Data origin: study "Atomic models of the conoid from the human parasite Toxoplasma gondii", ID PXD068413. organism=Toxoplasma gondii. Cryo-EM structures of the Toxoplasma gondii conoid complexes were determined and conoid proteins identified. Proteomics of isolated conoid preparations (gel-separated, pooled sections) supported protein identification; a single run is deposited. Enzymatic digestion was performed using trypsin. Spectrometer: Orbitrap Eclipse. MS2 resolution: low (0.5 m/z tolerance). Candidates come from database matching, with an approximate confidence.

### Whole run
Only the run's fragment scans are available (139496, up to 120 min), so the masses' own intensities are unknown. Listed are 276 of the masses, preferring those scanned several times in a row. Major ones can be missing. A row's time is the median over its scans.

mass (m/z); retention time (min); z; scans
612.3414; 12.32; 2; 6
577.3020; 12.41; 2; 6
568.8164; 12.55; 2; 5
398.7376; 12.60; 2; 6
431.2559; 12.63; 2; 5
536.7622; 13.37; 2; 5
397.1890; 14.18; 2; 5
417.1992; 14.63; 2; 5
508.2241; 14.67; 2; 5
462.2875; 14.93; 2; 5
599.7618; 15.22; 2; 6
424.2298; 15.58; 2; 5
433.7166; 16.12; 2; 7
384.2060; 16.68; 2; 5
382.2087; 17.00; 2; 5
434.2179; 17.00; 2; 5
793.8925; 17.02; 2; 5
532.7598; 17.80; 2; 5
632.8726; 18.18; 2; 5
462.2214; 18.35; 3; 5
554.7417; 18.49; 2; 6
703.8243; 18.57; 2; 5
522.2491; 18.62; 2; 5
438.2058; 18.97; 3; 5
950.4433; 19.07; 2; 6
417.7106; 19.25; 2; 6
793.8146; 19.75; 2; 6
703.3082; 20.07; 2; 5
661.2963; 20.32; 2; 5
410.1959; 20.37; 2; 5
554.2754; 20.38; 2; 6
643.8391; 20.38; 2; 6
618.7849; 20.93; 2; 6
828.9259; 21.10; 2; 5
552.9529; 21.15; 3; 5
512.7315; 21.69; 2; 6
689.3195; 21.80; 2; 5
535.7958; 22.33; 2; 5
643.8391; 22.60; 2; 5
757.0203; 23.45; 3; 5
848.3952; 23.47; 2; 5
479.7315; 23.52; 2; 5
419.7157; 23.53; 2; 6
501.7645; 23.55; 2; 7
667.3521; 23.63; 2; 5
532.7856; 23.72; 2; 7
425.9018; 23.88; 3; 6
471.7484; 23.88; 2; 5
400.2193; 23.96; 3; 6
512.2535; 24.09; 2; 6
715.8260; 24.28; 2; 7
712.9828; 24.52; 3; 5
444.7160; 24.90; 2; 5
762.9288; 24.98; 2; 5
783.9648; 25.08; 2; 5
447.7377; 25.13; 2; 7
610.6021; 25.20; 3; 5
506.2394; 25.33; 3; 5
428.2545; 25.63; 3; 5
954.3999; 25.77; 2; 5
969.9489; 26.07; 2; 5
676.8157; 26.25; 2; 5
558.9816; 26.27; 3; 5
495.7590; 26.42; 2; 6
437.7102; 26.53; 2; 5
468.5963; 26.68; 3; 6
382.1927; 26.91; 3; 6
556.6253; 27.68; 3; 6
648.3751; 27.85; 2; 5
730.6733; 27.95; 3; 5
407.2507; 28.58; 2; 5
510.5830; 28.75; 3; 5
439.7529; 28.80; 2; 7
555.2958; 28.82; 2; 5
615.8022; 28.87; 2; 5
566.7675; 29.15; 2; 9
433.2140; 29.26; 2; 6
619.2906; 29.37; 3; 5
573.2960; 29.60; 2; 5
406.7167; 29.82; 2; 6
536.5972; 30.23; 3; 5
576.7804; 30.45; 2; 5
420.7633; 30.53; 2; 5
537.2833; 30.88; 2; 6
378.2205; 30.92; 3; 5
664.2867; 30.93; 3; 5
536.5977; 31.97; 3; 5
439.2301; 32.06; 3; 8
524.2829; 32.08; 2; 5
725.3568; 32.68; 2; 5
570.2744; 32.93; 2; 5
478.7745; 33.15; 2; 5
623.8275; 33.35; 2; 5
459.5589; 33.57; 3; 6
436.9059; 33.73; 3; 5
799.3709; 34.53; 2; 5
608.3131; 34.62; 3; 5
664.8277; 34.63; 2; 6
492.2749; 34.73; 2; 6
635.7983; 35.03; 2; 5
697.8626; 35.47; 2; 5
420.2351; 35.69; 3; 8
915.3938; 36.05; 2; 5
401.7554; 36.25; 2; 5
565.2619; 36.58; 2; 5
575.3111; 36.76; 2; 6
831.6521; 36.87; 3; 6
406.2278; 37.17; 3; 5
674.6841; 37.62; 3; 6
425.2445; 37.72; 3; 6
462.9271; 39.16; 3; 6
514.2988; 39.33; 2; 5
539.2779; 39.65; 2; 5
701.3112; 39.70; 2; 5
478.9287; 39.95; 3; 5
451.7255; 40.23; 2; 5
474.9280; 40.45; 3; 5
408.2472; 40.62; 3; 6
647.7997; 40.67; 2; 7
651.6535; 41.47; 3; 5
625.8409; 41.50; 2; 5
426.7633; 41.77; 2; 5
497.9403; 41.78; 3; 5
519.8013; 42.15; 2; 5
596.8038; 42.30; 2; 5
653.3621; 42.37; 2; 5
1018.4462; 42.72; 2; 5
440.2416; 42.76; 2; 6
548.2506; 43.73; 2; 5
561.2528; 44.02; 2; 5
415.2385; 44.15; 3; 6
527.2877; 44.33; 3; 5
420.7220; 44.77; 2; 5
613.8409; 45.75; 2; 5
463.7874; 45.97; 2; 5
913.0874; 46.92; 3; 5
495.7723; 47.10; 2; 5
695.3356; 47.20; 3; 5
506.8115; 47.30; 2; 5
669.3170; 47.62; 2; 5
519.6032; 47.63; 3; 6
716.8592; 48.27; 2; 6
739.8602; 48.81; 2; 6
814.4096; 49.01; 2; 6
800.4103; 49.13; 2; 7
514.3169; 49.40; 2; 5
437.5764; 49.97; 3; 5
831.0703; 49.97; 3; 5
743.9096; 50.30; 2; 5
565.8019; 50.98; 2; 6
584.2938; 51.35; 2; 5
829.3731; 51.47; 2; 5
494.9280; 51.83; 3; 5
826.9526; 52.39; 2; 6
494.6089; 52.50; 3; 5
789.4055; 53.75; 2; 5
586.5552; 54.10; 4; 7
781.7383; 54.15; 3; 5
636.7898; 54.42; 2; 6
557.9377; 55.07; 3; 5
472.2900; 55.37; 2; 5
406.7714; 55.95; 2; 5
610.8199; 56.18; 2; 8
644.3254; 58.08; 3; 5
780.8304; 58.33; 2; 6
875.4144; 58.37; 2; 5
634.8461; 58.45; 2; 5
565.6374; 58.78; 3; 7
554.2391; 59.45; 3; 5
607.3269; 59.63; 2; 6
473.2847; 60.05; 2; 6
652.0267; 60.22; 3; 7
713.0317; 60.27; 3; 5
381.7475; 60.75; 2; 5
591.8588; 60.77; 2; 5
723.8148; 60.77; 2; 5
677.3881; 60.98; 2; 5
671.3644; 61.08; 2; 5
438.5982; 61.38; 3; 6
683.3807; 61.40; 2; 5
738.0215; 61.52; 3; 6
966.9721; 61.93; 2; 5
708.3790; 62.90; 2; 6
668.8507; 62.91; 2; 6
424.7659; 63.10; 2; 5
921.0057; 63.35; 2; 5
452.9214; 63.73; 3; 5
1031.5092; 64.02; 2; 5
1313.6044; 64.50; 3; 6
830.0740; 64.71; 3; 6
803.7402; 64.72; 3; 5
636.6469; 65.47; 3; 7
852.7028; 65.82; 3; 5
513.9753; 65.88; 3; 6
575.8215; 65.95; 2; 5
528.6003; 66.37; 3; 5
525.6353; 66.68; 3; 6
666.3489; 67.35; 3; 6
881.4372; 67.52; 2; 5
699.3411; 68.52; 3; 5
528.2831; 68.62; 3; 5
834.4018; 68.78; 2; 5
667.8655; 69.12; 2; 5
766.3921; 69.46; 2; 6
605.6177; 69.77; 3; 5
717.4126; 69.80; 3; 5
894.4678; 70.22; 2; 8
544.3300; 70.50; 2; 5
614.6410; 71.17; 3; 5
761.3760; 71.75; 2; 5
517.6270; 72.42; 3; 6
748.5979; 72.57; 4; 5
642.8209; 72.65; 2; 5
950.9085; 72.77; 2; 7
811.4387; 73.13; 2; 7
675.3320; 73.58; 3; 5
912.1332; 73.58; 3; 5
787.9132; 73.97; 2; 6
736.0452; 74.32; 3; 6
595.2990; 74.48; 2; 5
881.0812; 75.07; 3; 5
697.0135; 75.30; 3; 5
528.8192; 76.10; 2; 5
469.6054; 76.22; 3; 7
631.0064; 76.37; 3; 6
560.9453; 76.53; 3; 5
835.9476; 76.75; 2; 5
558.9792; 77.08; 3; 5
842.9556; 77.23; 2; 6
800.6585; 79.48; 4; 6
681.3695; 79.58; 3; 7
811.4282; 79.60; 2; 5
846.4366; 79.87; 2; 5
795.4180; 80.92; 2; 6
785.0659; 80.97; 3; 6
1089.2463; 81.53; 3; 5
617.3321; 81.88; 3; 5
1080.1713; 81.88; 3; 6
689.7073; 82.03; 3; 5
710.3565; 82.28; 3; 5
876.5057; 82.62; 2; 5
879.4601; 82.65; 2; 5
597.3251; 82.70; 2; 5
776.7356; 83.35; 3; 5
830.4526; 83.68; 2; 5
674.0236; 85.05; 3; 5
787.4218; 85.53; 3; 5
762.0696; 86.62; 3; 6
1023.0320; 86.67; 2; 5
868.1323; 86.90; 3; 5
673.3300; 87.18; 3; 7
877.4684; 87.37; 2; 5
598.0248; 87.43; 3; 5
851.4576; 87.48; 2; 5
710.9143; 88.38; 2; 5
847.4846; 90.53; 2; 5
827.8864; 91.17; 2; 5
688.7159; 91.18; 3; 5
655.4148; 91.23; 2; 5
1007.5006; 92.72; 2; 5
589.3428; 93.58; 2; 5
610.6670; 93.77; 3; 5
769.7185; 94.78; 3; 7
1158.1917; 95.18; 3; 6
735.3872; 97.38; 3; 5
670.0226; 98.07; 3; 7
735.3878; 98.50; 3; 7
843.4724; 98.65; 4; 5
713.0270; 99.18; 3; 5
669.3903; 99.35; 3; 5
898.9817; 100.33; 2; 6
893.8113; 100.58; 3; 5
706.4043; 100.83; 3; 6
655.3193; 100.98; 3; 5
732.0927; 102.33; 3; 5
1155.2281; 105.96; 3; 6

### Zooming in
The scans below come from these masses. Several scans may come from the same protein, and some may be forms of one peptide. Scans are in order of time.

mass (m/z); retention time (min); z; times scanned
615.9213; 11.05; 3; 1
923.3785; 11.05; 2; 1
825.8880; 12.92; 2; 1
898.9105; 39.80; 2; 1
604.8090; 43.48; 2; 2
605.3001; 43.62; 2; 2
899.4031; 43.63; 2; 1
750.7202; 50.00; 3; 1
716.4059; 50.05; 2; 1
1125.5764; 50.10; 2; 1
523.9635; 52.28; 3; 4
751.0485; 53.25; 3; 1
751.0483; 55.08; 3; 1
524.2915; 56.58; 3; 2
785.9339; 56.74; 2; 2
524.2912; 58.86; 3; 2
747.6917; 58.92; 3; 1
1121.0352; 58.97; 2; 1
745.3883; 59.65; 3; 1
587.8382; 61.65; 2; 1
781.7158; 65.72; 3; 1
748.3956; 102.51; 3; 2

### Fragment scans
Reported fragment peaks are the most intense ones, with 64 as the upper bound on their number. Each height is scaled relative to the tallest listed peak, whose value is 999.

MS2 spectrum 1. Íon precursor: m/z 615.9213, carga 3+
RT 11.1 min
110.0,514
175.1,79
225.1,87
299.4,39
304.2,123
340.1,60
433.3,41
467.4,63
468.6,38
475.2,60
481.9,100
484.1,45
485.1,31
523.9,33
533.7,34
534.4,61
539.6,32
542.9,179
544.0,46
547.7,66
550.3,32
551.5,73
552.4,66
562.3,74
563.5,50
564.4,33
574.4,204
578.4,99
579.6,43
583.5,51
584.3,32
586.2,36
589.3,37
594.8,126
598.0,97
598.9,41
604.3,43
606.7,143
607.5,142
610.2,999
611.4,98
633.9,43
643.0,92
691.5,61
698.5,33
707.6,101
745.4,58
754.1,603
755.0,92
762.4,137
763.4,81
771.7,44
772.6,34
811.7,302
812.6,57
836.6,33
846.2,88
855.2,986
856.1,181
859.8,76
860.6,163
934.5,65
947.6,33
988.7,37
Best candidate: HSDTRGEEGDAEEEER
Reliability: 0.99
From: Putative glutamic acid-rcih protein (TGRH88_021300, A0A7J6KFW7)
Fragment matches: H immonium = 110.0, y1 = 175.1, b2 = 225.1, y2 = 304.2, b3 = 340.1, y3 = 433.3, b10++ = 542.9, y4 = 562.3, b11++ = 578.4, precursor-H2O+++ = 610.2, b12++ = 643.0, y5 = 691.5, b13++ = 707.6, y13++ = 754.1, y6 = 762.4, y6 M+1 = 763.4, y14++ = 811.7, b15++ = 836.6, y15-H2O++ or y15-NH3++ = 846.2, y15++ = 855.2, y8 = 934.5

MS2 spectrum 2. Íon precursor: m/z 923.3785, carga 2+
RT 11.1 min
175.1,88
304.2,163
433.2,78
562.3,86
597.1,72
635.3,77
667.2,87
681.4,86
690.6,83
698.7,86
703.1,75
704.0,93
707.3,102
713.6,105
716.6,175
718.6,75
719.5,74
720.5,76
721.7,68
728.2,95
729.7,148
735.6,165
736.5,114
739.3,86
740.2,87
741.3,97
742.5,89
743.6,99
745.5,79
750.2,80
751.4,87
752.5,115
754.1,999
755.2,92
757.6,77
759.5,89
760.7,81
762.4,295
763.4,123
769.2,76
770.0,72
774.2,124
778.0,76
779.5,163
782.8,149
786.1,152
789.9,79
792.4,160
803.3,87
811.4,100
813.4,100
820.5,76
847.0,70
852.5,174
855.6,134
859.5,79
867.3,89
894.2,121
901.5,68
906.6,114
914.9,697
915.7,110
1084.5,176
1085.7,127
The same neutral mass as scan 1, at another charge and at about the same time. Shared peaks include scan 1's y1, y2, y3, y4, y6, y13++ and y14++.
Best candidate: HSDTRGEEGDAEEEER
Reliability: 0.99
From: Putative glutamic acid-rcih protein (TGRH88_021300, A0A7J6KFW7)
Fragment matches: y1 = 175.1, y2 = 304.2, y3 = 433.2, y4 = 562.3, y13++ = 754.1, y6 = 762.4, y6 M+1 = 763.4, y14++ = 811.4, y7-H2O = 859.5, b10 = 1084.5, b10 M+1 = 1085.7

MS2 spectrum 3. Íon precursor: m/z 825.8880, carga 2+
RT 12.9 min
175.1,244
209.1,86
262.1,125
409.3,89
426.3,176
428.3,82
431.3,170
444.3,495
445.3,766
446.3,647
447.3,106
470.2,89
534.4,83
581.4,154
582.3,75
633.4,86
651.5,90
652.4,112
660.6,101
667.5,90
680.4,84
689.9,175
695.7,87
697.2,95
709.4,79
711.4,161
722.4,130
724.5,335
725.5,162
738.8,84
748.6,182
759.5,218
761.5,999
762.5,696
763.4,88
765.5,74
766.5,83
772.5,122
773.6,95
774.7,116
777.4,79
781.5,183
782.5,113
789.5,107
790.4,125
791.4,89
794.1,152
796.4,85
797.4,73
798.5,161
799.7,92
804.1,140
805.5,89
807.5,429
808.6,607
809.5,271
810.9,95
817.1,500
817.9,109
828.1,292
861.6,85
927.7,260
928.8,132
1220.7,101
Best candidate: SSGSGREEVTTEAGQR
Reliability: 0.75
Competing matches: anything else (prob. 0.25)
From: Putative glutamic acid-rcih protein (TGRH88_021300, A0A7J6KFW7), if the peptide is right
Fragment matches: b2 or y1 = 175.1, y4 = 431.3, b9++ = 445.3, a7 = 633.4, y14++ or b15++ = 738.8, b8 = 790.4, precursor-H2O++ = 817.1, y8 = 861.6, b12 = 1220.7

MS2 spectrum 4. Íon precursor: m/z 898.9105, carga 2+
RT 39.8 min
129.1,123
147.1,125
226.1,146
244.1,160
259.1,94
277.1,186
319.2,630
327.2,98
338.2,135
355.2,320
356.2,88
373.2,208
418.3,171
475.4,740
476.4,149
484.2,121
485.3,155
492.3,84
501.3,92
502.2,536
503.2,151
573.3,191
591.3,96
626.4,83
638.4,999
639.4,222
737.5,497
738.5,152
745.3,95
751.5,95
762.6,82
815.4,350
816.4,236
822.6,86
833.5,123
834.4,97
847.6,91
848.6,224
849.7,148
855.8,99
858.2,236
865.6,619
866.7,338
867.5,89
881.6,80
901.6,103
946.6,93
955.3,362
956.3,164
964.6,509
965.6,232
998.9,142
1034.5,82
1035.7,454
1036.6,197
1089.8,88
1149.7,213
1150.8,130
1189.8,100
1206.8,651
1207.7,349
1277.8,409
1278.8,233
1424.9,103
Best candidate: ENEM(+15.99)AGNAVQVYGVGDK
Reliability: 0.99
From: ATP synthase subunit gamma, mitochondrial (TGME49_231910, A0A125YUH1)
Fragment matches: y1-H2O = 129.1, y1 = 147.1, b2-H2O = 226.1, b2 = 244.1, y3 = 319.2, b3-H2O = 355.2, b3 = 373.2, y4 = 418.3, y5 = 475.4, y5 M+1 = 476.4, a4 = 492.3, b4-H2O = 502.2, b5-H2O = 573.3, b5 = 591.3, y6 = 638.4, y6 M+1 = 639.4, y7 = 737.5, y7 M+1 = 738.5, b7-NH3 = 745.3, b8-H2O = 815.4, b8 = 833.5, y8-H2O = 847.6, y8-NH3 = 848.6, y8-NH3 M+1 = 849.7, y8 = 865.6, y8 M+1 = 866.7, y9 = 964.6, y9 M+1 = 965.6, y10 = 1035.7, y10 M+1 = 1036.6, y11 = 1149.7, y11 M+1 = 1150.8, y12 = 1206.8, y12 M+1 = 1207.7, y13 = 1277.8, y13 M+1 = 1278.8, y14 = 1424.9

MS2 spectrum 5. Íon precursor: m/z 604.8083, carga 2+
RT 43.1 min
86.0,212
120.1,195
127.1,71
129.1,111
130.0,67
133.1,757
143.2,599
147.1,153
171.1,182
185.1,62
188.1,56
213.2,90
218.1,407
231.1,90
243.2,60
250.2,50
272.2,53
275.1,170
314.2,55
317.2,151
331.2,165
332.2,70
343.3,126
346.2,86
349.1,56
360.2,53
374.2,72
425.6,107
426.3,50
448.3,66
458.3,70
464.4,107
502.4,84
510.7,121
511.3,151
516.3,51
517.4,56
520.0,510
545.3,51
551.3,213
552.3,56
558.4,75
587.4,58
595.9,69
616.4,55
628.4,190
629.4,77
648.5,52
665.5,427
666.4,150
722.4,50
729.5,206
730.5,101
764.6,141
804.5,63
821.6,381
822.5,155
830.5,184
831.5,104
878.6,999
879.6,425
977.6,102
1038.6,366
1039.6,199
Best candidate: GLC(+57.02)GGVNSFVAK
Reliability: 0.99
From: ATP synthase subunit gamma, mitochondrial (TGME49_231910, A0A125YUH1)
Fragment matches: L/I immonium = 86.0, F immonium = 120.1, y1-H2O = 129.1, a2 = 143.2, y1 = 147.1, b2 = 171.1, y2 = 218.1, b3-NH3 = 314.2, y3 = 317.2, b3 = 331.2, a4 = 360.2, y4 = 464.4, a6 = 516.3, y10++ = 520.0, y5 = 551.3, y5 M+1 = 552.3, precursor-H2O++ = 595.9, y6 = 665.5, y6 M+1 = 666.4, y7 = 764.6, y8-NH3 = 804.5, y8 = 821.6, y8 M+1 = 822.5, y9 = 878.6, y9 M+1 = 879.6, y10 = 1038.6, y10 M+1 = 1039.6

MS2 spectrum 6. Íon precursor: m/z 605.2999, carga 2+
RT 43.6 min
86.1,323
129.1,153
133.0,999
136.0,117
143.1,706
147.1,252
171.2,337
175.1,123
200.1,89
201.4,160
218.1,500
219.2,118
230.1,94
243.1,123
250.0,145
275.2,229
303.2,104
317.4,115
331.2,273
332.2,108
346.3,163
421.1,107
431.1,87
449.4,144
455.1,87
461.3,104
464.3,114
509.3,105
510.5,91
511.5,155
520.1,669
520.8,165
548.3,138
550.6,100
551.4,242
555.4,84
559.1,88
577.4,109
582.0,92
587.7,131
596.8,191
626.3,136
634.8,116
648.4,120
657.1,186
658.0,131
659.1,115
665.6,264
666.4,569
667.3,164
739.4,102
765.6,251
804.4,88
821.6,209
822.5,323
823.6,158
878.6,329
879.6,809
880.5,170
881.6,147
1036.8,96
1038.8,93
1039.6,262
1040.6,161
Against scan 5, this peptide measures about 0.98 Da heavier. The peaks in common include scan 5's b2, b3, y1, y2, y3, y4 and y5.
Best candidate: GLC(+57.02)GGVN(+0.98)SFVAK
Reliability: 0.99
From: ATP synthase subunit gamma, mitochondrial (TGME49_231910, A0A125YUH1)
Fragment matches: L/I immonium = 86.1, y1-H2O = 129.1, a2 = 143.1, y1 = 147.1, b2 = 171.2, y2-H2O = 200.1, y2 = 218.1, a3 = 303.2, y3 = 317.4, b3 = 331.2, y4 = 464.3, y5 = 551.4, y6-H2O = 648.4, y6 = 666.4, y6 M+1 = 667.3, y7 = 765.6, y8 = 822.5, y8 M+1 = 823.6, y9 = 879.6, y9 M+1 = 880.5, y10 = 1039.6, y10 M+1 = 1040.6

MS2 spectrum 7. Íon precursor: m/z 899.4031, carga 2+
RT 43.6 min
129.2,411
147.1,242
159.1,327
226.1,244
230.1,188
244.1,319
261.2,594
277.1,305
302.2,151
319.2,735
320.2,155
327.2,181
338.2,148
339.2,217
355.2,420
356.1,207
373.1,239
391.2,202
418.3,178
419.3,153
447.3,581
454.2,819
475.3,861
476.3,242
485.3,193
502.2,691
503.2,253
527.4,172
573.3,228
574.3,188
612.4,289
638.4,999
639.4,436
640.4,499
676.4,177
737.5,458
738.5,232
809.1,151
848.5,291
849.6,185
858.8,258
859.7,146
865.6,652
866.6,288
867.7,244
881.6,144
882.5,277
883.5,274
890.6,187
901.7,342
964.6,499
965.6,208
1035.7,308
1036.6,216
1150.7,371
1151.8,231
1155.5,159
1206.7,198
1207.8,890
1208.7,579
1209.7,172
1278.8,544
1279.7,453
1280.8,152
Relative to scan 4, this peptide measures about 0.99 Da heavier. Recurring here: scan 4's y3, y4, y5, y6, y7, y8, y9 and y10.
Best candidate: ENEM(+15.99)AGN(+0.98)AVQVYGVGDK
Reliability: 0.85
Competing matches: ENEM(+15.99)AGNAVQ(+0.98)VYGVGDK (prob. 0.05)
From: ATP synthase subunit gamma, mitochondrial (TGME49_231910, A0A125YUH1)
Fragment matches for the leading candidate: y1-H2O = 129.2, y1 = 147.1, b2-H2O = 226.1, b2 = 244.1, y3-NH3 = 302.2, y3 = 319.2, b3-H2O = 355.2, b3 = 373.1, y4 = 418.3, y5 = 475.3, y5 M+1 = 476.3, b4-H2O = 502.2, b5-H2O = 573.3, y6 = 638.4, y6 M+1 = 639.4, y7 = 737.5, y7 M+1 = 738.5, y8-NH3 = 848.5, y8-NH3 M+1 = 849.6, y8 = 865.6, y8 M+1 = 866.6, precursor-H2O++ = 890.6, y9 = 964.6, y9 M+1 = 965.6, y10 = 1035.7, y10 M+1 = 1036.6, y11 = 1150.7, y11 M+1 = 1151.8, y12 = 1207.8, y12 M+1 = 1208.7, y13 = 1278.8, y13 M+1 = 1279.7

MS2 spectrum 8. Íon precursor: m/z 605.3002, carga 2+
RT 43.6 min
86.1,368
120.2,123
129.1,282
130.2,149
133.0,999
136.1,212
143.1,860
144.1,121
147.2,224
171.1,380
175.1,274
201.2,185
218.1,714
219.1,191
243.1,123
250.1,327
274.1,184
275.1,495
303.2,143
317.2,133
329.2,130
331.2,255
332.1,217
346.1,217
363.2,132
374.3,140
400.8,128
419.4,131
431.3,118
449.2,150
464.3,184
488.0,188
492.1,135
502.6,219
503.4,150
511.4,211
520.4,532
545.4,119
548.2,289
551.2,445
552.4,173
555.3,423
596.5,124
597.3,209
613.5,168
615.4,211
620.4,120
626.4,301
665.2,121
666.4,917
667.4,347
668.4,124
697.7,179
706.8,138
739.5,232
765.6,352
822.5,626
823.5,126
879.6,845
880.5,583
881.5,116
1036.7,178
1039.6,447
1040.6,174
Same precursor as scan 6 and at about the same time. Shared peaks include scan 6's y3, y4, y5, y6, y7, y8, y9 and y10.
Best candidate: GLC(+57.02)GGVN(+0.98)SFVAK
Reliability: 0.98
From: ATP synthase subunit gamma, mitochondrial (TGME49_231910, A0A125YUH1)
Fragment matches: L/I immonium = 86.1, F immonium = 120.2, y1-H2O = 129.1, a2 = 143.1, y1 = 147.2, b2 = 171.1, y2-NH3 = 201.2, y2 = 218.1, a3 = 303.2, y3 = 317.2, b3 = 331.2, y4 = 464.3, y10++ = 520.4, y5 = 551.2, precursor-H2O++ = 596.5, y6 = 666.4, y6 M+1 = 667.4, y7 = 765.6, y8 = 822.5, y8 M+1 = 823.5, y9 = 879.6, y9 M+1 = 880.5, y10 = 1039.6, y10 M+1 = 1040.6

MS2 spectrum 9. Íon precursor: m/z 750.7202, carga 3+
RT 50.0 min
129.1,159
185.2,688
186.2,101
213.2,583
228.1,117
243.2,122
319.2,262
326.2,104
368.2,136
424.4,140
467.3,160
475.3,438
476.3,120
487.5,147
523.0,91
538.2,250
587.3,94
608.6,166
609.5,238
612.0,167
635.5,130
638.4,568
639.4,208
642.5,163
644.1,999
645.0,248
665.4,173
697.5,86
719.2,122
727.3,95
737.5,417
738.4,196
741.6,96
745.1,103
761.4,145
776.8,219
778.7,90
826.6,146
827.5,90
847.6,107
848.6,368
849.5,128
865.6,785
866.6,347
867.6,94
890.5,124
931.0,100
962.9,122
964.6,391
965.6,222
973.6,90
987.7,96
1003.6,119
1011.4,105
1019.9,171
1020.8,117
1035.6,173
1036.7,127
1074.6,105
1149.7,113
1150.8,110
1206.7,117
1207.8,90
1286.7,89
Against scan 4, this peptide measures about 453.33 Da heavier. Recurring here: that scan's y5, y6, y7, y8, y9, y10, y11 and y12. Moved by the same mass: that scan's b2 to 697.5 (b6 here), b3 to 826.6 (b7 here), b8 to 1286.7 (b12 here).
Best candidate: IVIKENEM(+15.99)AGNAVQVYGVGDK
Reliability: 0.99
From: ATP synthase subunit gamma, mitochondrial (TGME49_231910, A0A125YUH1)
Fragment matches: a2 = 185.2, b2 = 213.2, y3 = 319.2, b3 = 326.2, y5 = 475.3, y5 M+1 = 476.3, b8++ = 487.5, b9++ = 523.0, b11++ = 608.6, y6 = 638.4, b12++ = 644.1, b6 = 697.5, y7 = 737.5, y7 M+1 = 738.4, precursor-H2O+++ = 745.1, b7 = 826.6, b7 M+1 = 827.5, y8 = 865.6, y8 M+1 = 866.6, y9 = 964.6, y9 M+1 = 965.6, b8 = 973.6, y19++ = 1019.9, y10 = 1035.6, y10 M+1 = 1036.7, y11 = 1149.7, y12 = 1206.7, y12 M+1 = 1207.8, b12 = 1286.7

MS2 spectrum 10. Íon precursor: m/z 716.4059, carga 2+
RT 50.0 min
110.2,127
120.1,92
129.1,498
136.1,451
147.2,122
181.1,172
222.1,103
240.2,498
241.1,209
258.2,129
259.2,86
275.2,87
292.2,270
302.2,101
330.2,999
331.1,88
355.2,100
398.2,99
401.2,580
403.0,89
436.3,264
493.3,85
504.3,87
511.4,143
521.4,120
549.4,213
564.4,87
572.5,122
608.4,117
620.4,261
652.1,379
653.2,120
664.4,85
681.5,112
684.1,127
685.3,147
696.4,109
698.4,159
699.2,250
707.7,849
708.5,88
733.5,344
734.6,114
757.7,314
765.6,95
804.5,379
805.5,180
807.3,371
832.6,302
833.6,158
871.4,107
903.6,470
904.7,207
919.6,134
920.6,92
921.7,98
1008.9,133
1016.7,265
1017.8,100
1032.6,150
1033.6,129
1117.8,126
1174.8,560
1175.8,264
Best candidate: EKGTLAVLALSSDK
Reliability: 0.99
From: ATP synthase subunit gamma, mitochondrial (TGME49_231910, A0A125YUH1)
Fragment matches: y1-H2O = 129.1, y1 = 147.2, b2-H2O = 240.2, b2 = 258.2, b4-H2O = 398.2, y4 = 436.3, b5-H2O = 511.4, y5 = 549.4, a6 = 572.5, y6 = 620.4, y13++ = 652.1, b7-H2O = 681.5, precursor-H2O++ = 707.7, y7 = 733.5, y7 M+1 = 734.6, y8 = 832.6, y8 M+1 = 833.6, y9 = 903.6, y9 M+1 = 904.7, y10 = 1016.7, y10 M+1 = 1017.8, y11 = 1117.8, y12 = 1174.8, y12 M+1 = 1175.8

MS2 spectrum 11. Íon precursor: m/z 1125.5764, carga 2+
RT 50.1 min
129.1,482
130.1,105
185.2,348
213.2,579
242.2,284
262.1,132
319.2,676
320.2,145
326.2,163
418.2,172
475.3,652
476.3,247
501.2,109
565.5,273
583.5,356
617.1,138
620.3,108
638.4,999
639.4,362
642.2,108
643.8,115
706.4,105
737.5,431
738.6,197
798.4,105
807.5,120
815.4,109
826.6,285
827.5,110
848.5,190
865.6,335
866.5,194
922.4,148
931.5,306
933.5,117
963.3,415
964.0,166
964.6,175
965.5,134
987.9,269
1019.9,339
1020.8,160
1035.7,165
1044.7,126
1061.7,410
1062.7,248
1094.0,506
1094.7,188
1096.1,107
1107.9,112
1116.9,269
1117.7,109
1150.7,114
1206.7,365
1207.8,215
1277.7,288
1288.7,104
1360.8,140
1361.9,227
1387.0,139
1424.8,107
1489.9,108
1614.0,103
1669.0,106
The same neutral mass as scan 9, in a different charge state and at about the same time. Recurring here: scan 9's y5, y6, y7, y8, y9, y10, y12 and y19++.
Best candidate: IVIKENEM(+15.99)AGNAVQVYGVGDK
Reliability: 0.99
From: ATP synthase subunit gamma, mitochondrial (TGME49_231910, A0A125YUH1)
Fragment matches: y1-H2O = 129.1, a2 = 185.2, b2 = 213.2, y2 = 262.1, y3 = 319.2, b3 = 326.2, y4 = 418.2, y5 = 475.3, y5 M+1 = 476.3, b5-H2O = 565.5, b5 = 583.5, y6 = 638.4, y6 M+1 = 639.4, y7 = 737.5, y7 M+1 = 738.6, b7 = 826.6, b7 M+1 = 827.5, y8-NH3 = 848.5, y8 = 865.6, y8 M+1 = 866.5, y18++ = 963.3, y9 = 964.6, y9 M+1 = 965.5, y19++ = 1019.9, y10 = 1035.7, b9 = 1044.7, precursor-H2O++ = 1116.9, y12 = 1206.7, y12 M+1 = 1207.8, y13 = 1277.7, y14 = 1424.8

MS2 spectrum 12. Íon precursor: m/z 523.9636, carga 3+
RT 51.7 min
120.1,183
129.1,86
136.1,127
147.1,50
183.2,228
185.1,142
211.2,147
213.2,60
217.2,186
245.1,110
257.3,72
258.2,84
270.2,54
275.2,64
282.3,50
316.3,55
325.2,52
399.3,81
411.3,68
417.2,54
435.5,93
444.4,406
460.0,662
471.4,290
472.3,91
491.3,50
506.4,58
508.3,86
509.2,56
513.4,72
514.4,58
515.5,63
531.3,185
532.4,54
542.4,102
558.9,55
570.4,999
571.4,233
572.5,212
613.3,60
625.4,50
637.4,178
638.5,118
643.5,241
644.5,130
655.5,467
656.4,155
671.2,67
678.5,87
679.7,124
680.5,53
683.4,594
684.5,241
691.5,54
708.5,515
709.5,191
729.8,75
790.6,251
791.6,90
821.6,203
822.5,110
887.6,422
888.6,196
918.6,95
Best candidate: RLENGLPFATPVQK
Reliability: 0.99
From: ATP synthase subunit gamma, mitochondrial (TGME49_231910, A0A125YUH1)
Fragment matches: F immonium = 120.1, a1 or y1-H2O = 129.1, y1 = 147.1, y2-NH3 = 258.2, b2 = 270.2, y2 = 275.2, b3 = 399.3, y8-H2O++ = 435.5, y8++ = 444.4, y4 = 471.4, y4 M+1 = 472.3, b4 = 513.4, b5 = 570.4, b5 M+1 = 571.4, y5 = 572.5, y6-H2O = 625.4, y6 = 643.5, y6 M+1 = 644.5, a6 = 655.5, b6 = 683.4, b6 M+1 = 684.5, y7 = 790.6, y7 M+1 = 791.6, y8 = 887.6, y8 M+1 = 888.6

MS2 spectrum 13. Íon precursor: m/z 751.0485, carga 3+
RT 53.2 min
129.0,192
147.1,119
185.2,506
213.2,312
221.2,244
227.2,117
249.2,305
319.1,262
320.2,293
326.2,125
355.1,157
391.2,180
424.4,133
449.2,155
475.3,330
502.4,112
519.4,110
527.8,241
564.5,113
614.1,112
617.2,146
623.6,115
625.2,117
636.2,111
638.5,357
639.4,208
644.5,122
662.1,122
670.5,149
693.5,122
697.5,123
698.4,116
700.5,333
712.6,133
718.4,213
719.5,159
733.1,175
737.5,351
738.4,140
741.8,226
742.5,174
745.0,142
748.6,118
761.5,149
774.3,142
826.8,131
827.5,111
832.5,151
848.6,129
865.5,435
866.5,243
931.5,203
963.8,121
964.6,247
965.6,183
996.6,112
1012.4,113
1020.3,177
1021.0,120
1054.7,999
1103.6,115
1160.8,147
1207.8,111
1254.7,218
Against scan 9, this peptide measures about 0.98 Da heavier. Shared peaks include that scan's b12++, y3, y5, y6, y7, y8, y9 and y19++.
Best candidate: IVIKEN(+0.98)EM(+15.99)AGNAVQVYGVGDK
Reliability: 0.70
Competing matches: IVIKENEM(+15.99)AGN(+0.98)AVQVYGVGDK (prob. 0.20)
From: ATP synthase subunit gamma, mitochondrial (TGME49_231910, A0A125YUH1)
Fragment matches for the leading candidate: y1 = 147.1, a2 = 185.2, b2 = 213.2, y3 = 319.1, b3 = 326.2, y5 = 475.3, y6 = 638.5, b12++ = 644.5, a6 = 670.5, y7 = 737.5, y7 M+1 = 738.4, y8 = 865.5, y8 M+1 = 866.5, y18++ = 963.8, y9 = 964.6, y9 M+1 = 965.6, y19++ = 1020.3

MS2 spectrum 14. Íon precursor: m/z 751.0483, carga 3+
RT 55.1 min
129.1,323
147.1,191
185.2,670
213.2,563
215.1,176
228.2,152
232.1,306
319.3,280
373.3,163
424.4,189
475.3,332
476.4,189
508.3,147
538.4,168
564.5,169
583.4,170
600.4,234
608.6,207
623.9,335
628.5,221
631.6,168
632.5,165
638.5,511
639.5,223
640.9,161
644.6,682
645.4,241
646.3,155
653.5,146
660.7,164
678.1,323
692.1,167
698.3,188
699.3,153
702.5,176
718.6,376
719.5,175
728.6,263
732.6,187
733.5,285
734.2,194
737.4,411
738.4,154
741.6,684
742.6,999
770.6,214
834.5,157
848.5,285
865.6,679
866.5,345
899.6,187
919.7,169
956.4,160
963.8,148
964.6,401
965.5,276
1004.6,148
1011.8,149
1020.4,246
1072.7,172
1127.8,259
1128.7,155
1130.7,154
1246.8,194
Relative to scan 9, the neutral mass is about 0.98 Da heavier. The peaks in common include that scan's b12++, y3, y5, y6, y7, y8, y9 and y19++.
Best candidate: IVIKEN(+0.98)EM(+15.99)AGNAVQVYGVGDK
Reliability: 0.85
Competing matches: IVIKENEM(+15.99)AGN(+0.98)AVQVYGVGDK (prob. 0.10)
From: ATP synthase subunit gamma, mitochondrial (TGME49_231910, A0A125YUH1)
Fragment matches for the leading candidate: y1 = 147.1, a2 = 185.2, b2 = 213.2, y3 = 319.3, y5 = 475.3, b5 = 583.4, y6 = 638.5, b12++ = 644.6, y7 = 737.4, y7 M+1 = 738.4, y8-NH3 = 848.5, y8 = 865.6, y8 M+1 = 866.5, y17++ = 899.6, y18++ = 963.8, y9 = 964.6, y9 M+1 = 965.5, y19++ = 1020.4

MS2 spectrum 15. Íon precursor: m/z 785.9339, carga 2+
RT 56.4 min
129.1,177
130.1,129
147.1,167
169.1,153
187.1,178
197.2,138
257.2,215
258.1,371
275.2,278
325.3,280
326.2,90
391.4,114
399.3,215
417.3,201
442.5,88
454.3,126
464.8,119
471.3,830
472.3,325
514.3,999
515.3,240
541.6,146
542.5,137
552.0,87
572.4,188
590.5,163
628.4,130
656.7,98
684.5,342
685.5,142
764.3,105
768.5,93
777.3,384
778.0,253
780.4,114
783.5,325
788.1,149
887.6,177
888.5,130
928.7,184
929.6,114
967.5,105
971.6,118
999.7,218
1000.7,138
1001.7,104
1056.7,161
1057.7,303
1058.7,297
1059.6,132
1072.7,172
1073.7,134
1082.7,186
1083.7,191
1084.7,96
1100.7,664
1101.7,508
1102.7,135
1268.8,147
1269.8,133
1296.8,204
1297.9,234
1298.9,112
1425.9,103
Relative to scan 12, the neutral mass is about 0.98 Da heavier. The peaks in common include scan 12's b3, y1, y2, y4, y5 and y8.
Best candidate: RLEN(+0.98)GLPFATPVQK
Reliability: 0.98
From: ATP synthase subunit gamma, mitochondrial (TGME49_231910, A0A125YUH1)
Fragment matches: a1 or y1-H2O = 129.1, y1 = 147.1, y2-H2O = 257.2, y2 = 275.2, b7++ = 391.4, b3 = 399.3, b8++ = 464.8, y4 = 471.3, y4 M+1 = 472.3, b4 = 514.3, b4 M+1 = 515.3, y5 = 572.4, b6 = 684.5, b6 M+1 = 685.5, precursor-H2O++ = 777.3, y8 = 887.6, y8 M+1 = 888.5, b8 = 928.7, b8 M+1 = 929.6, a9 = 971.6, b9 = 999.7, y9 = 1000.7, y9 M+1 = 1001.7, y10 = 1057.7, a10 = 1072.7, b10-H2O = 1082.7, b10-NH3 = 1083.7, b10-NH3 M+1 = 1084.7, b10 = 1100.7, b10 M+1 = 1101.7, a12 = 1268.8, b12 = 1296.8

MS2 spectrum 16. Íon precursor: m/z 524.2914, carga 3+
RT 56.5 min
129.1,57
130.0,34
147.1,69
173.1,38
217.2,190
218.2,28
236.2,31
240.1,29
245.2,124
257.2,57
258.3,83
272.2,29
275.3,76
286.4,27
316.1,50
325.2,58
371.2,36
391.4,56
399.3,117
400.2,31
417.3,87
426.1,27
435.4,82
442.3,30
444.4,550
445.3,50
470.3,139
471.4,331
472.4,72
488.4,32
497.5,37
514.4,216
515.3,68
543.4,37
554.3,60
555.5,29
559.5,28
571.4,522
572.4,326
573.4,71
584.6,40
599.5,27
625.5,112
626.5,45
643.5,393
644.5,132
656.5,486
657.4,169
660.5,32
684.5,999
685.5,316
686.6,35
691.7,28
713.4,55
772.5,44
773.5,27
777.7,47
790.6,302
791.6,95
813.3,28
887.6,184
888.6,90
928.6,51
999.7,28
The same neutral mass as scan 15, at another charge and at about the same time. Shared peaks include that scan's b6, b7++, b8, b9, y2, y4, y5 and y8.
Best candidate: RLEN(+0.98)GLPFATPVQK
Reliability: 0.95
From: ATP synthase subunit gamma, mitochondrial (TGME49_231910, A0A125YUH1)
Fragment matches: y2-H2O = 257.2, y2 = 275.3, a3 = 371.2, b7++ = 391.4, b3 = 399.3, b3 M+1 = 400.2, y8-H2O++ = 435.4, y8++ = 444.4, y4 = 471.4, y4 M+1 = 472.4, b4 = 514.4, b4 M+1 = 515.3, a5 = 543.4, b5 = 571.4, y5 = 572.4, y5 M+1 = 573.4, b11++ = 599.5, y6-H2O = 625.5, y6 = 643.5, y6 M+1 = 644.5, a6 = 656.5, b6 = 684.5, b6 M+1 = 685.5, y7-H2O = 772.5, y7 = 790.6, y7 M+1 = 791.6, y8 = 887.6, y8 M+1 = 888.6, b8 = 928.6, b9 = 999.7

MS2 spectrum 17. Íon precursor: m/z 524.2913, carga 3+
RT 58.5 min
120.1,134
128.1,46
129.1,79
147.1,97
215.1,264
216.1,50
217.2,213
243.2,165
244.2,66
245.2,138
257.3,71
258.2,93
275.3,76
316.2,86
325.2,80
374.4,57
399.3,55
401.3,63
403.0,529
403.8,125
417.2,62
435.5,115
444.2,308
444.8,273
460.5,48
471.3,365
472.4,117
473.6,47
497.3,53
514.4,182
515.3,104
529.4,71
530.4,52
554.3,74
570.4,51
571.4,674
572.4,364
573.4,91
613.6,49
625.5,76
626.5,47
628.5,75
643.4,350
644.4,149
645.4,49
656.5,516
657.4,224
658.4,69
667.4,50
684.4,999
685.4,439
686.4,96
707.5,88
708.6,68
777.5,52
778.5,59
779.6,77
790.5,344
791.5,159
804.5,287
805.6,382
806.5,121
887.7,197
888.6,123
Same precursor as scan 16, but 2 min later. Recurring here: scan 16's b6, y2, y4, y5, y6, y7, y8 and y8++.
Best candidate: RLEN(+0.98)GLPFATPVQK
Reliability: 0.98
From: ATP synthase subunit gamma, mitochondrial (TGME49_231910, A0A125YUH1)
Fragment matches: F immonium = 120.1, y1 = 147.1, y2-H2O = 257.3, y2 = 275.3, y3 = 374.4, b3 = 399.3, y8-H2O++ = 435.5, y8++ = 444.2, y4 = 471.3, y4 M+1 = 472.4, b4-NH3 = 497.3, b4 = 514.4, y10++ = 529.4, b5 = 571.4, y5 = 572.4, y5 M+1 = 573.4, y6-H2O = 625.5, y6 = 643.4, y6 M+1 = 644.4, a6 = 656.5, b6-NH3 = 667.4, b6 = 684.4, b6 M+1 = 685.4, y7 = 790.5, y7 M+1 = 791.5, y8 = 887.7, y8 M+1 = 888.6

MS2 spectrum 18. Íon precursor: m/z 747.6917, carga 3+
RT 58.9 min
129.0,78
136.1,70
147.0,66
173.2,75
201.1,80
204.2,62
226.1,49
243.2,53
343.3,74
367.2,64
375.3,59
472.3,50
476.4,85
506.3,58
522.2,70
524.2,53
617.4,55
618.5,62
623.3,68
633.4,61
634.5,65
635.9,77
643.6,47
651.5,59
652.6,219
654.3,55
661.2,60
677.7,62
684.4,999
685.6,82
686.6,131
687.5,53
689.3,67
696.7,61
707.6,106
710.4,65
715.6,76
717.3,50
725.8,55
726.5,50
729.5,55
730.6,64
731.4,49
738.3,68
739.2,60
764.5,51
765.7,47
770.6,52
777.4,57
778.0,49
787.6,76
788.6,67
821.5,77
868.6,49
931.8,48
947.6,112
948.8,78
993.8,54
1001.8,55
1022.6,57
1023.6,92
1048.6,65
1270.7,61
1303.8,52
Best candidate: VTDSGYEVSPGTTC(+57.02)TPLTVEK
Reliability: 0.99
From: Putative glutamic acid-rcih protein (TGRH88_021300, A0A7J6KFW7)
Fragment matches: Y immonium = 136.1, a2 = 173.2, b2 = 201.1, y3 = 375.3, y4 = 476.4, b6 = 623.3, y12++ = 652.6, y6 = 686.6, y6 M+1 = 687.5, y7 = 787.6, y8 = 947.6, y9 = 1048.6, y12 = 1303.8

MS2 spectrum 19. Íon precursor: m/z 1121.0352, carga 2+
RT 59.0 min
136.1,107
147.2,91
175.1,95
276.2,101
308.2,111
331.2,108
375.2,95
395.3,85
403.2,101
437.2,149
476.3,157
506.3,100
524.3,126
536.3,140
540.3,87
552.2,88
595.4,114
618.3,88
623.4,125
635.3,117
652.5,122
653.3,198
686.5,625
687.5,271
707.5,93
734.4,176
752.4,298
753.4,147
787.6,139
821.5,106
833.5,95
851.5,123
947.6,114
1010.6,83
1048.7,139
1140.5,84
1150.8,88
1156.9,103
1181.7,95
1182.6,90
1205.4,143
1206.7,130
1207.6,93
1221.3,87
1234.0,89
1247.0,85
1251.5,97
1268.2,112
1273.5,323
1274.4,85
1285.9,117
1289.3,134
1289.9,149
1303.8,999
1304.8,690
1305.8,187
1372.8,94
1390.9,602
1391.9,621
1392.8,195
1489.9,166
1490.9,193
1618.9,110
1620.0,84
The same neutral mass as scan 18, at another charge and at about the same time. The peaks in common include scan 18's b6, y4, y6, y7, y8, y9, y12 and y12++.
Best candidate: VTDSGYEVSPGTTC(+57.02)TPLTVEK
Reliability: 0.99
From: Putative glutamic acid-rcih protein (TGRH88_021300, A0A7J6KFW7)
Fragment matches: Y immonium = 136.1, y1 = 147.2, y2 = 276.2, y3 or a4 = 375.2, b4 = 403.2, y4 = 476.3, a6 = 595.4, b6 = 623.4, y12++ = 652.5, y6 = 686.5, y6 M+1 = 687.5, b7-H2O = 734.4, b7 = 752.4, b7 M+1 = 753.4, y7 = 787.6, b8-H2O = 833.5, b8 = 851.5, y8 = 947.6, y9 = 1048.7, y11 = 1206.7, y11 M+1 = 1207.6, y12 = 1303.8, y12 M+1 = 1304.8, y13-H2O = 1372.8, y13 = 1390.9, y13 M+1 = 1391.9, y14 = 1489.9, y15 = 1618.9, y15 M+1 = 1620.0

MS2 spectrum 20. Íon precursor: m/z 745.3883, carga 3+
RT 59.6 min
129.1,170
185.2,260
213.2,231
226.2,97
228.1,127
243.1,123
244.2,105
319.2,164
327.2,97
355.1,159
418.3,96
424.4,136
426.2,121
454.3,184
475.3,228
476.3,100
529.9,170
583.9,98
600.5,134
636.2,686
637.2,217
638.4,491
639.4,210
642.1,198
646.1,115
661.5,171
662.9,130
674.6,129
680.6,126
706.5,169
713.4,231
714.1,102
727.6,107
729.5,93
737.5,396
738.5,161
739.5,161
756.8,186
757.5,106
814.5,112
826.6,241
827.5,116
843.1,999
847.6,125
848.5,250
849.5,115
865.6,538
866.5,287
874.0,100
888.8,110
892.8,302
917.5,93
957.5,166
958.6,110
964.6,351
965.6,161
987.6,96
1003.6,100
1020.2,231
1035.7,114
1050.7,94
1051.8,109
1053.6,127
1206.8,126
Relative to scan 11, this peptide measures about 16.00 Da lighter. Recurring here: scan 11's y3, y4, y5, y6, y7, y8, y9 and y12.
Best candidate: IVIKENEMAGNAVQVYGVGDK
Reliability: 0.99
From: ATP synthase subunit gamma, mitochondrial (TGME49_231910, A0A125YUH1)
Fragment matches: y1-H2O = 129.1, a2 = 185.2, b2 = 213.2, y3 = 319.2, y4 = 418.3, b4 = 454.3, y5 = 475.3, y5 M+1 = 476.3, b11++ = 600.5, b12++ = 636.2, y6 = 638.4, y7 = 737.5, y7 M+1 = 738.5, precursor-H2O+++ = 739.5, b7 or y16++ = 826.6, y8-NH3 = 848.5, y8-NH3 M+1 = 849.5, y8 = 865.6, y8 M+1 = 866.5, b8 = 957.5, y9 = 964.6, y9 M+1 = 965.6, y10 or b20-H2O++ = 1035.7, y12 = 1206.8

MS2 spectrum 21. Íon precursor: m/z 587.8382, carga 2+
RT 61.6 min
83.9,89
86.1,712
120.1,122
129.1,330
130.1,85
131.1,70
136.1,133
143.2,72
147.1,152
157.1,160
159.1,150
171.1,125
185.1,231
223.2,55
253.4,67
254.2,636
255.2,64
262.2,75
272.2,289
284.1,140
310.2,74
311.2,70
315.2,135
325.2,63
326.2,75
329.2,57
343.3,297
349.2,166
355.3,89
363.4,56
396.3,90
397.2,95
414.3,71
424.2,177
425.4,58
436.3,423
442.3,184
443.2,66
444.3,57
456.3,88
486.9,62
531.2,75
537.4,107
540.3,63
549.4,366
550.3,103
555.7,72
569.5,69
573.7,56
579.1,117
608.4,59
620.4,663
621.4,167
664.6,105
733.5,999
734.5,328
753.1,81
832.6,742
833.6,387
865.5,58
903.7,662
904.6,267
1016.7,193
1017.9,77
Against scan 10, the neutral mass is about 257.14 Da lighter. Recurring here: that scan's y1, y4, y5, y6, y7, y8, y9 and y10.
Best candidate: GTLAVLALSSDK
Reliability: 0.99
From: ATP synthase subunit gamma, mitochondrial (TGME49_231910, A0A125YUH1)
Fragment matches: L/I immonium = 86.1, y1-H2O = 129.1, y1 = 147.1, b2 = 159.1, b3-H2O = 254.2, y2 = 262.2, b3 = 272.2, a4 = 315.2, b4-H2O = 325.2, b4 = 343.3, y3 = 349.2, a5 = 414.3, b5-H2O = 424.2, y4 = 436.3, b5 = 442.3, b5 M+1 = 443.2, y5-H2O = 531.2, b6-H2O = 537.4, y5 = 549.4, y5 M+1 = 550.3, precursor-H2O++ = 579.1, b7-H2O = 608.4, y6 = 620.4, y6 M+1 = 621.4, y7 = 733.5, y7 M+1 = 734.5, y8 = 832.6, y8 M+1 = 833.6, y9 = 903.7, y9 M+1 = 904.6, y10 = 1016.7, y10 M+1 = 1017.9

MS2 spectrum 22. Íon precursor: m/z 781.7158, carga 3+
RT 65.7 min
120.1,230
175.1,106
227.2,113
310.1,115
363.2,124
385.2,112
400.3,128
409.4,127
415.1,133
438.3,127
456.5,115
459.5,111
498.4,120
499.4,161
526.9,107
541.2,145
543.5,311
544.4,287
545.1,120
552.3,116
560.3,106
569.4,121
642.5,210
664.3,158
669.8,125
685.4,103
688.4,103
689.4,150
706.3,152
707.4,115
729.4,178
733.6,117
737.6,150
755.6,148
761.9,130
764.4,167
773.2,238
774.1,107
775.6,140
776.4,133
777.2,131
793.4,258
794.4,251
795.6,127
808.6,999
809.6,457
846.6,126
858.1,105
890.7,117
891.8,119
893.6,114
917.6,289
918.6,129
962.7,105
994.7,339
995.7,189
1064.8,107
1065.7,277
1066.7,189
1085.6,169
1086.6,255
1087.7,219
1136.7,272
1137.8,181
Best candidate: RPASYLSAAFSGENVSPSM(+15.99)LDK
Reliability: 0.90
From: Putative glutamic acid-rcih protein (TGRH88_021300, A0A7J6KFW7)
Fragment matches: F immonium = 120.1, b9++ = 459.5, b6 = 688.4, y6 = 706.3, y7 = 793.4, b8 = 846.6, b9 = 917.6, b9 M+1 = 918.6

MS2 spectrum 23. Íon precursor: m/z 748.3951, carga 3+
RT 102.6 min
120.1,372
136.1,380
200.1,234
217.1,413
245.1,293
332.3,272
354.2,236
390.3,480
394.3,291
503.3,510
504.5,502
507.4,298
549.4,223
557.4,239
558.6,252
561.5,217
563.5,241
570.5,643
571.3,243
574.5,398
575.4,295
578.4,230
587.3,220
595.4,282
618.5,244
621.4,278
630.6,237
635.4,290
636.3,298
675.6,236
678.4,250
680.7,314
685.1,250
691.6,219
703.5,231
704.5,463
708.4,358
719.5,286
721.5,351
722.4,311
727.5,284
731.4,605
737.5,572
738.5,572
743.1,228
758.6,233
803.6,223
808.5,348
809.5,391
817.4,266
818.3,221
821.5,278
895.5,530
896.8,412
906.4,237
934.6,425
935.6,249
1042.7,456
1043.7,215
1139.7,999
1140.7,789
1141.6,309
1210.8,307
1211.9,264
Best candidate: VSQYTELLVAPFSAYALTNR
Reliability: 0.99
From: Putative glutamic acid-rcih protein (TGRH88_021300, A0A7J6KFW7)
Fragment matches: F immonium = 120.1, Y immonium = 136.1, y3 = 390.3, y4 = 503.3, y5-NH3 = 557.4, y10-H2O++ or b5-H2O = 561.5, y10++ = 570.5, y5 = 574.5, b6 = 708.4, y6-H2O = 719.5, y6 = 737.5, y7 = 808.5, b7 = 821.5, y8 = 895.5, b8 = 934.6, b8 M+1 = 935.6, y9 = 1042.7, y9 M+1 = 1043.7, y10 = 1139.7, y10 M+1 = 1140.7, y11 = 1210.8, y11 M+1 = 1211.9

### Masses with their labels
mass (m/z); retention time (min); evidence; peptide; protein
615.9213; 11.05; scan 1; HSDTRGEEGDAEEEER; Putative glutamic acid-rcih protein (A0A7J6KFW7)
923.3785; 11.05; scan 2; HSDTRGEEGDAEEEER; Putative glutamic acid-rcih protein (A0A7J6KFW7)
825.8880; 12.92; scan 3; SSGSGREEVTTEAGQR (uncertain); Putative glutamic acid-rcih protein (A0A7J6KFW7), if the peptide is right
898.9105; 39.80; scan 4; ENEM(+15.99)AGNAVQVYGVGDK; ATP synthase subunit gamma, mitochondrial (A0A125YUH1)
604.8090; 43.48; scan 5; GLC(+57.02)GGVNSFVAK; ATP synthase subunit gamma, mitochondrial (A0A125YUH1)
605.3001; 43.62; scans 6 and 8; GLC(+57.02)GGVN(+0.98)SFVAK; ATP synthase subunit gamma, mitochondrial (A0A125YUH1)
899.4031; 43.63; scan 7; ENEM(+15.99)AGN(+0.98)AVQVYGVGDK (site uncertain); ATP synthase subunit gamma, mitochondrial (A0A125YUH1)
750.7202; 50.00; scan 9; IVIKENEM(+15.99)AGNAVQVYGVGDK; ATP synthase subunit gamma, mitochondrial (A0A125YUH1)
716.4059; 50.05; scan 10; EKGTLAVLALSSDK; ATP synthase subunit gamma, mitochondrial (A0A125YUH1)
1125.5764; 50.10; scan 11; IVIKENEM(+15.99)AGNAVQVYGVGDK; ATP synthase subunit gamma, mitochondrial (A0A125YUH1)
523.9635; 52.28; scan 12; RLENGLPFATPVQK; ATP synthase subunit gamma, mitochondrial (A0A125YUH1)
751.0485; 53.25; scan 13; IVIKEN(+0.98)EM(+15.99)AGNAVQVYGVGDK (site uncertain); ATP synthase subunit gamma, mitochondrial (A0A125YUH1)
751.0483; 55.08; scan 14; IVIKEN(+0.98)EM(+15.99)AGNAVQVYGVGDK (site uncertain); ATP synthase subunit gamma, mitochondrial (A0A125YUH1)
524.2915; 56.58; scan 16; RLEN(+0.98)GLPFATPVQK; ATP synthase subunit gamma, mitochondrial (A0A125YUH1)
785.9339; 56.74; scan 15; RLEN(+0.98)GLPFATPVQK; ATP synthase subunit gamma, mitochondrial (A0A125YUH1)
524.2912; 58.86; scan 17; RLEN(+0.98)GLPFATPVQK; ATP synthase subunit gamma, mitochondrial (A0A125YUH1)
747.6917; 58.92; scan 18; VTDSGYEVSPGTTC(+57.02)TPLTVEK; Putative glutamic acid-rcih protein (A0A7J6KFW7)
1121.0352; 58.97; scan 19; VTDSGYEVSPGTTC(+57.02)TPLTVEK; Putative glutamic acid-rcih protein (A0A7J6KFW7)
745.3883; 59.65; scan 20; IVIKENEMAGNAVQVYGVGDK; ATP synthase subunit gamma, mitochondrial (A0A125YUH1)
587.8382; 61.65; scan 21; GTLAVLALSSDK; ATP synthase subunit gamma, mitochondrial (A0A125YUH1)
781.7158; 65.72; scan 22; RPASYLSAAFSGENVSPSM(+15.99)LDK; Putative glutamic acid-rcih protein (A0A7J6KFW7)
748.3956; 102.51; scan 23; VSQYTELLVAPFSAYALTNR; Putative glutamic acid-rcih protein (A0A7J6KFW7)

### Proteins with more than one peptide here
- Scans 1, 2, 18, 19, 22 and 23: 4 peptides of Putative glutamic acid-rcih protein (TGRH88_021300, A0A7J6KFW7). These scans cover residues 4550-4571, 4787-4802, 4833-4853 and 4903-4922 of its 4954 residues. Scan 3 may belong here too.
- Scans 4, 5, 6, 7, 8, 9, 10, 11, 12, 13, 14, 15, 16, 17, 20 and 21: 6 peptides of ATP synthase subunit gamma, mitochondrial (TGME49_231910, A0A125YUH1). These scans cover residues 77-90, 101-126 and 130-150 of its 314 residues.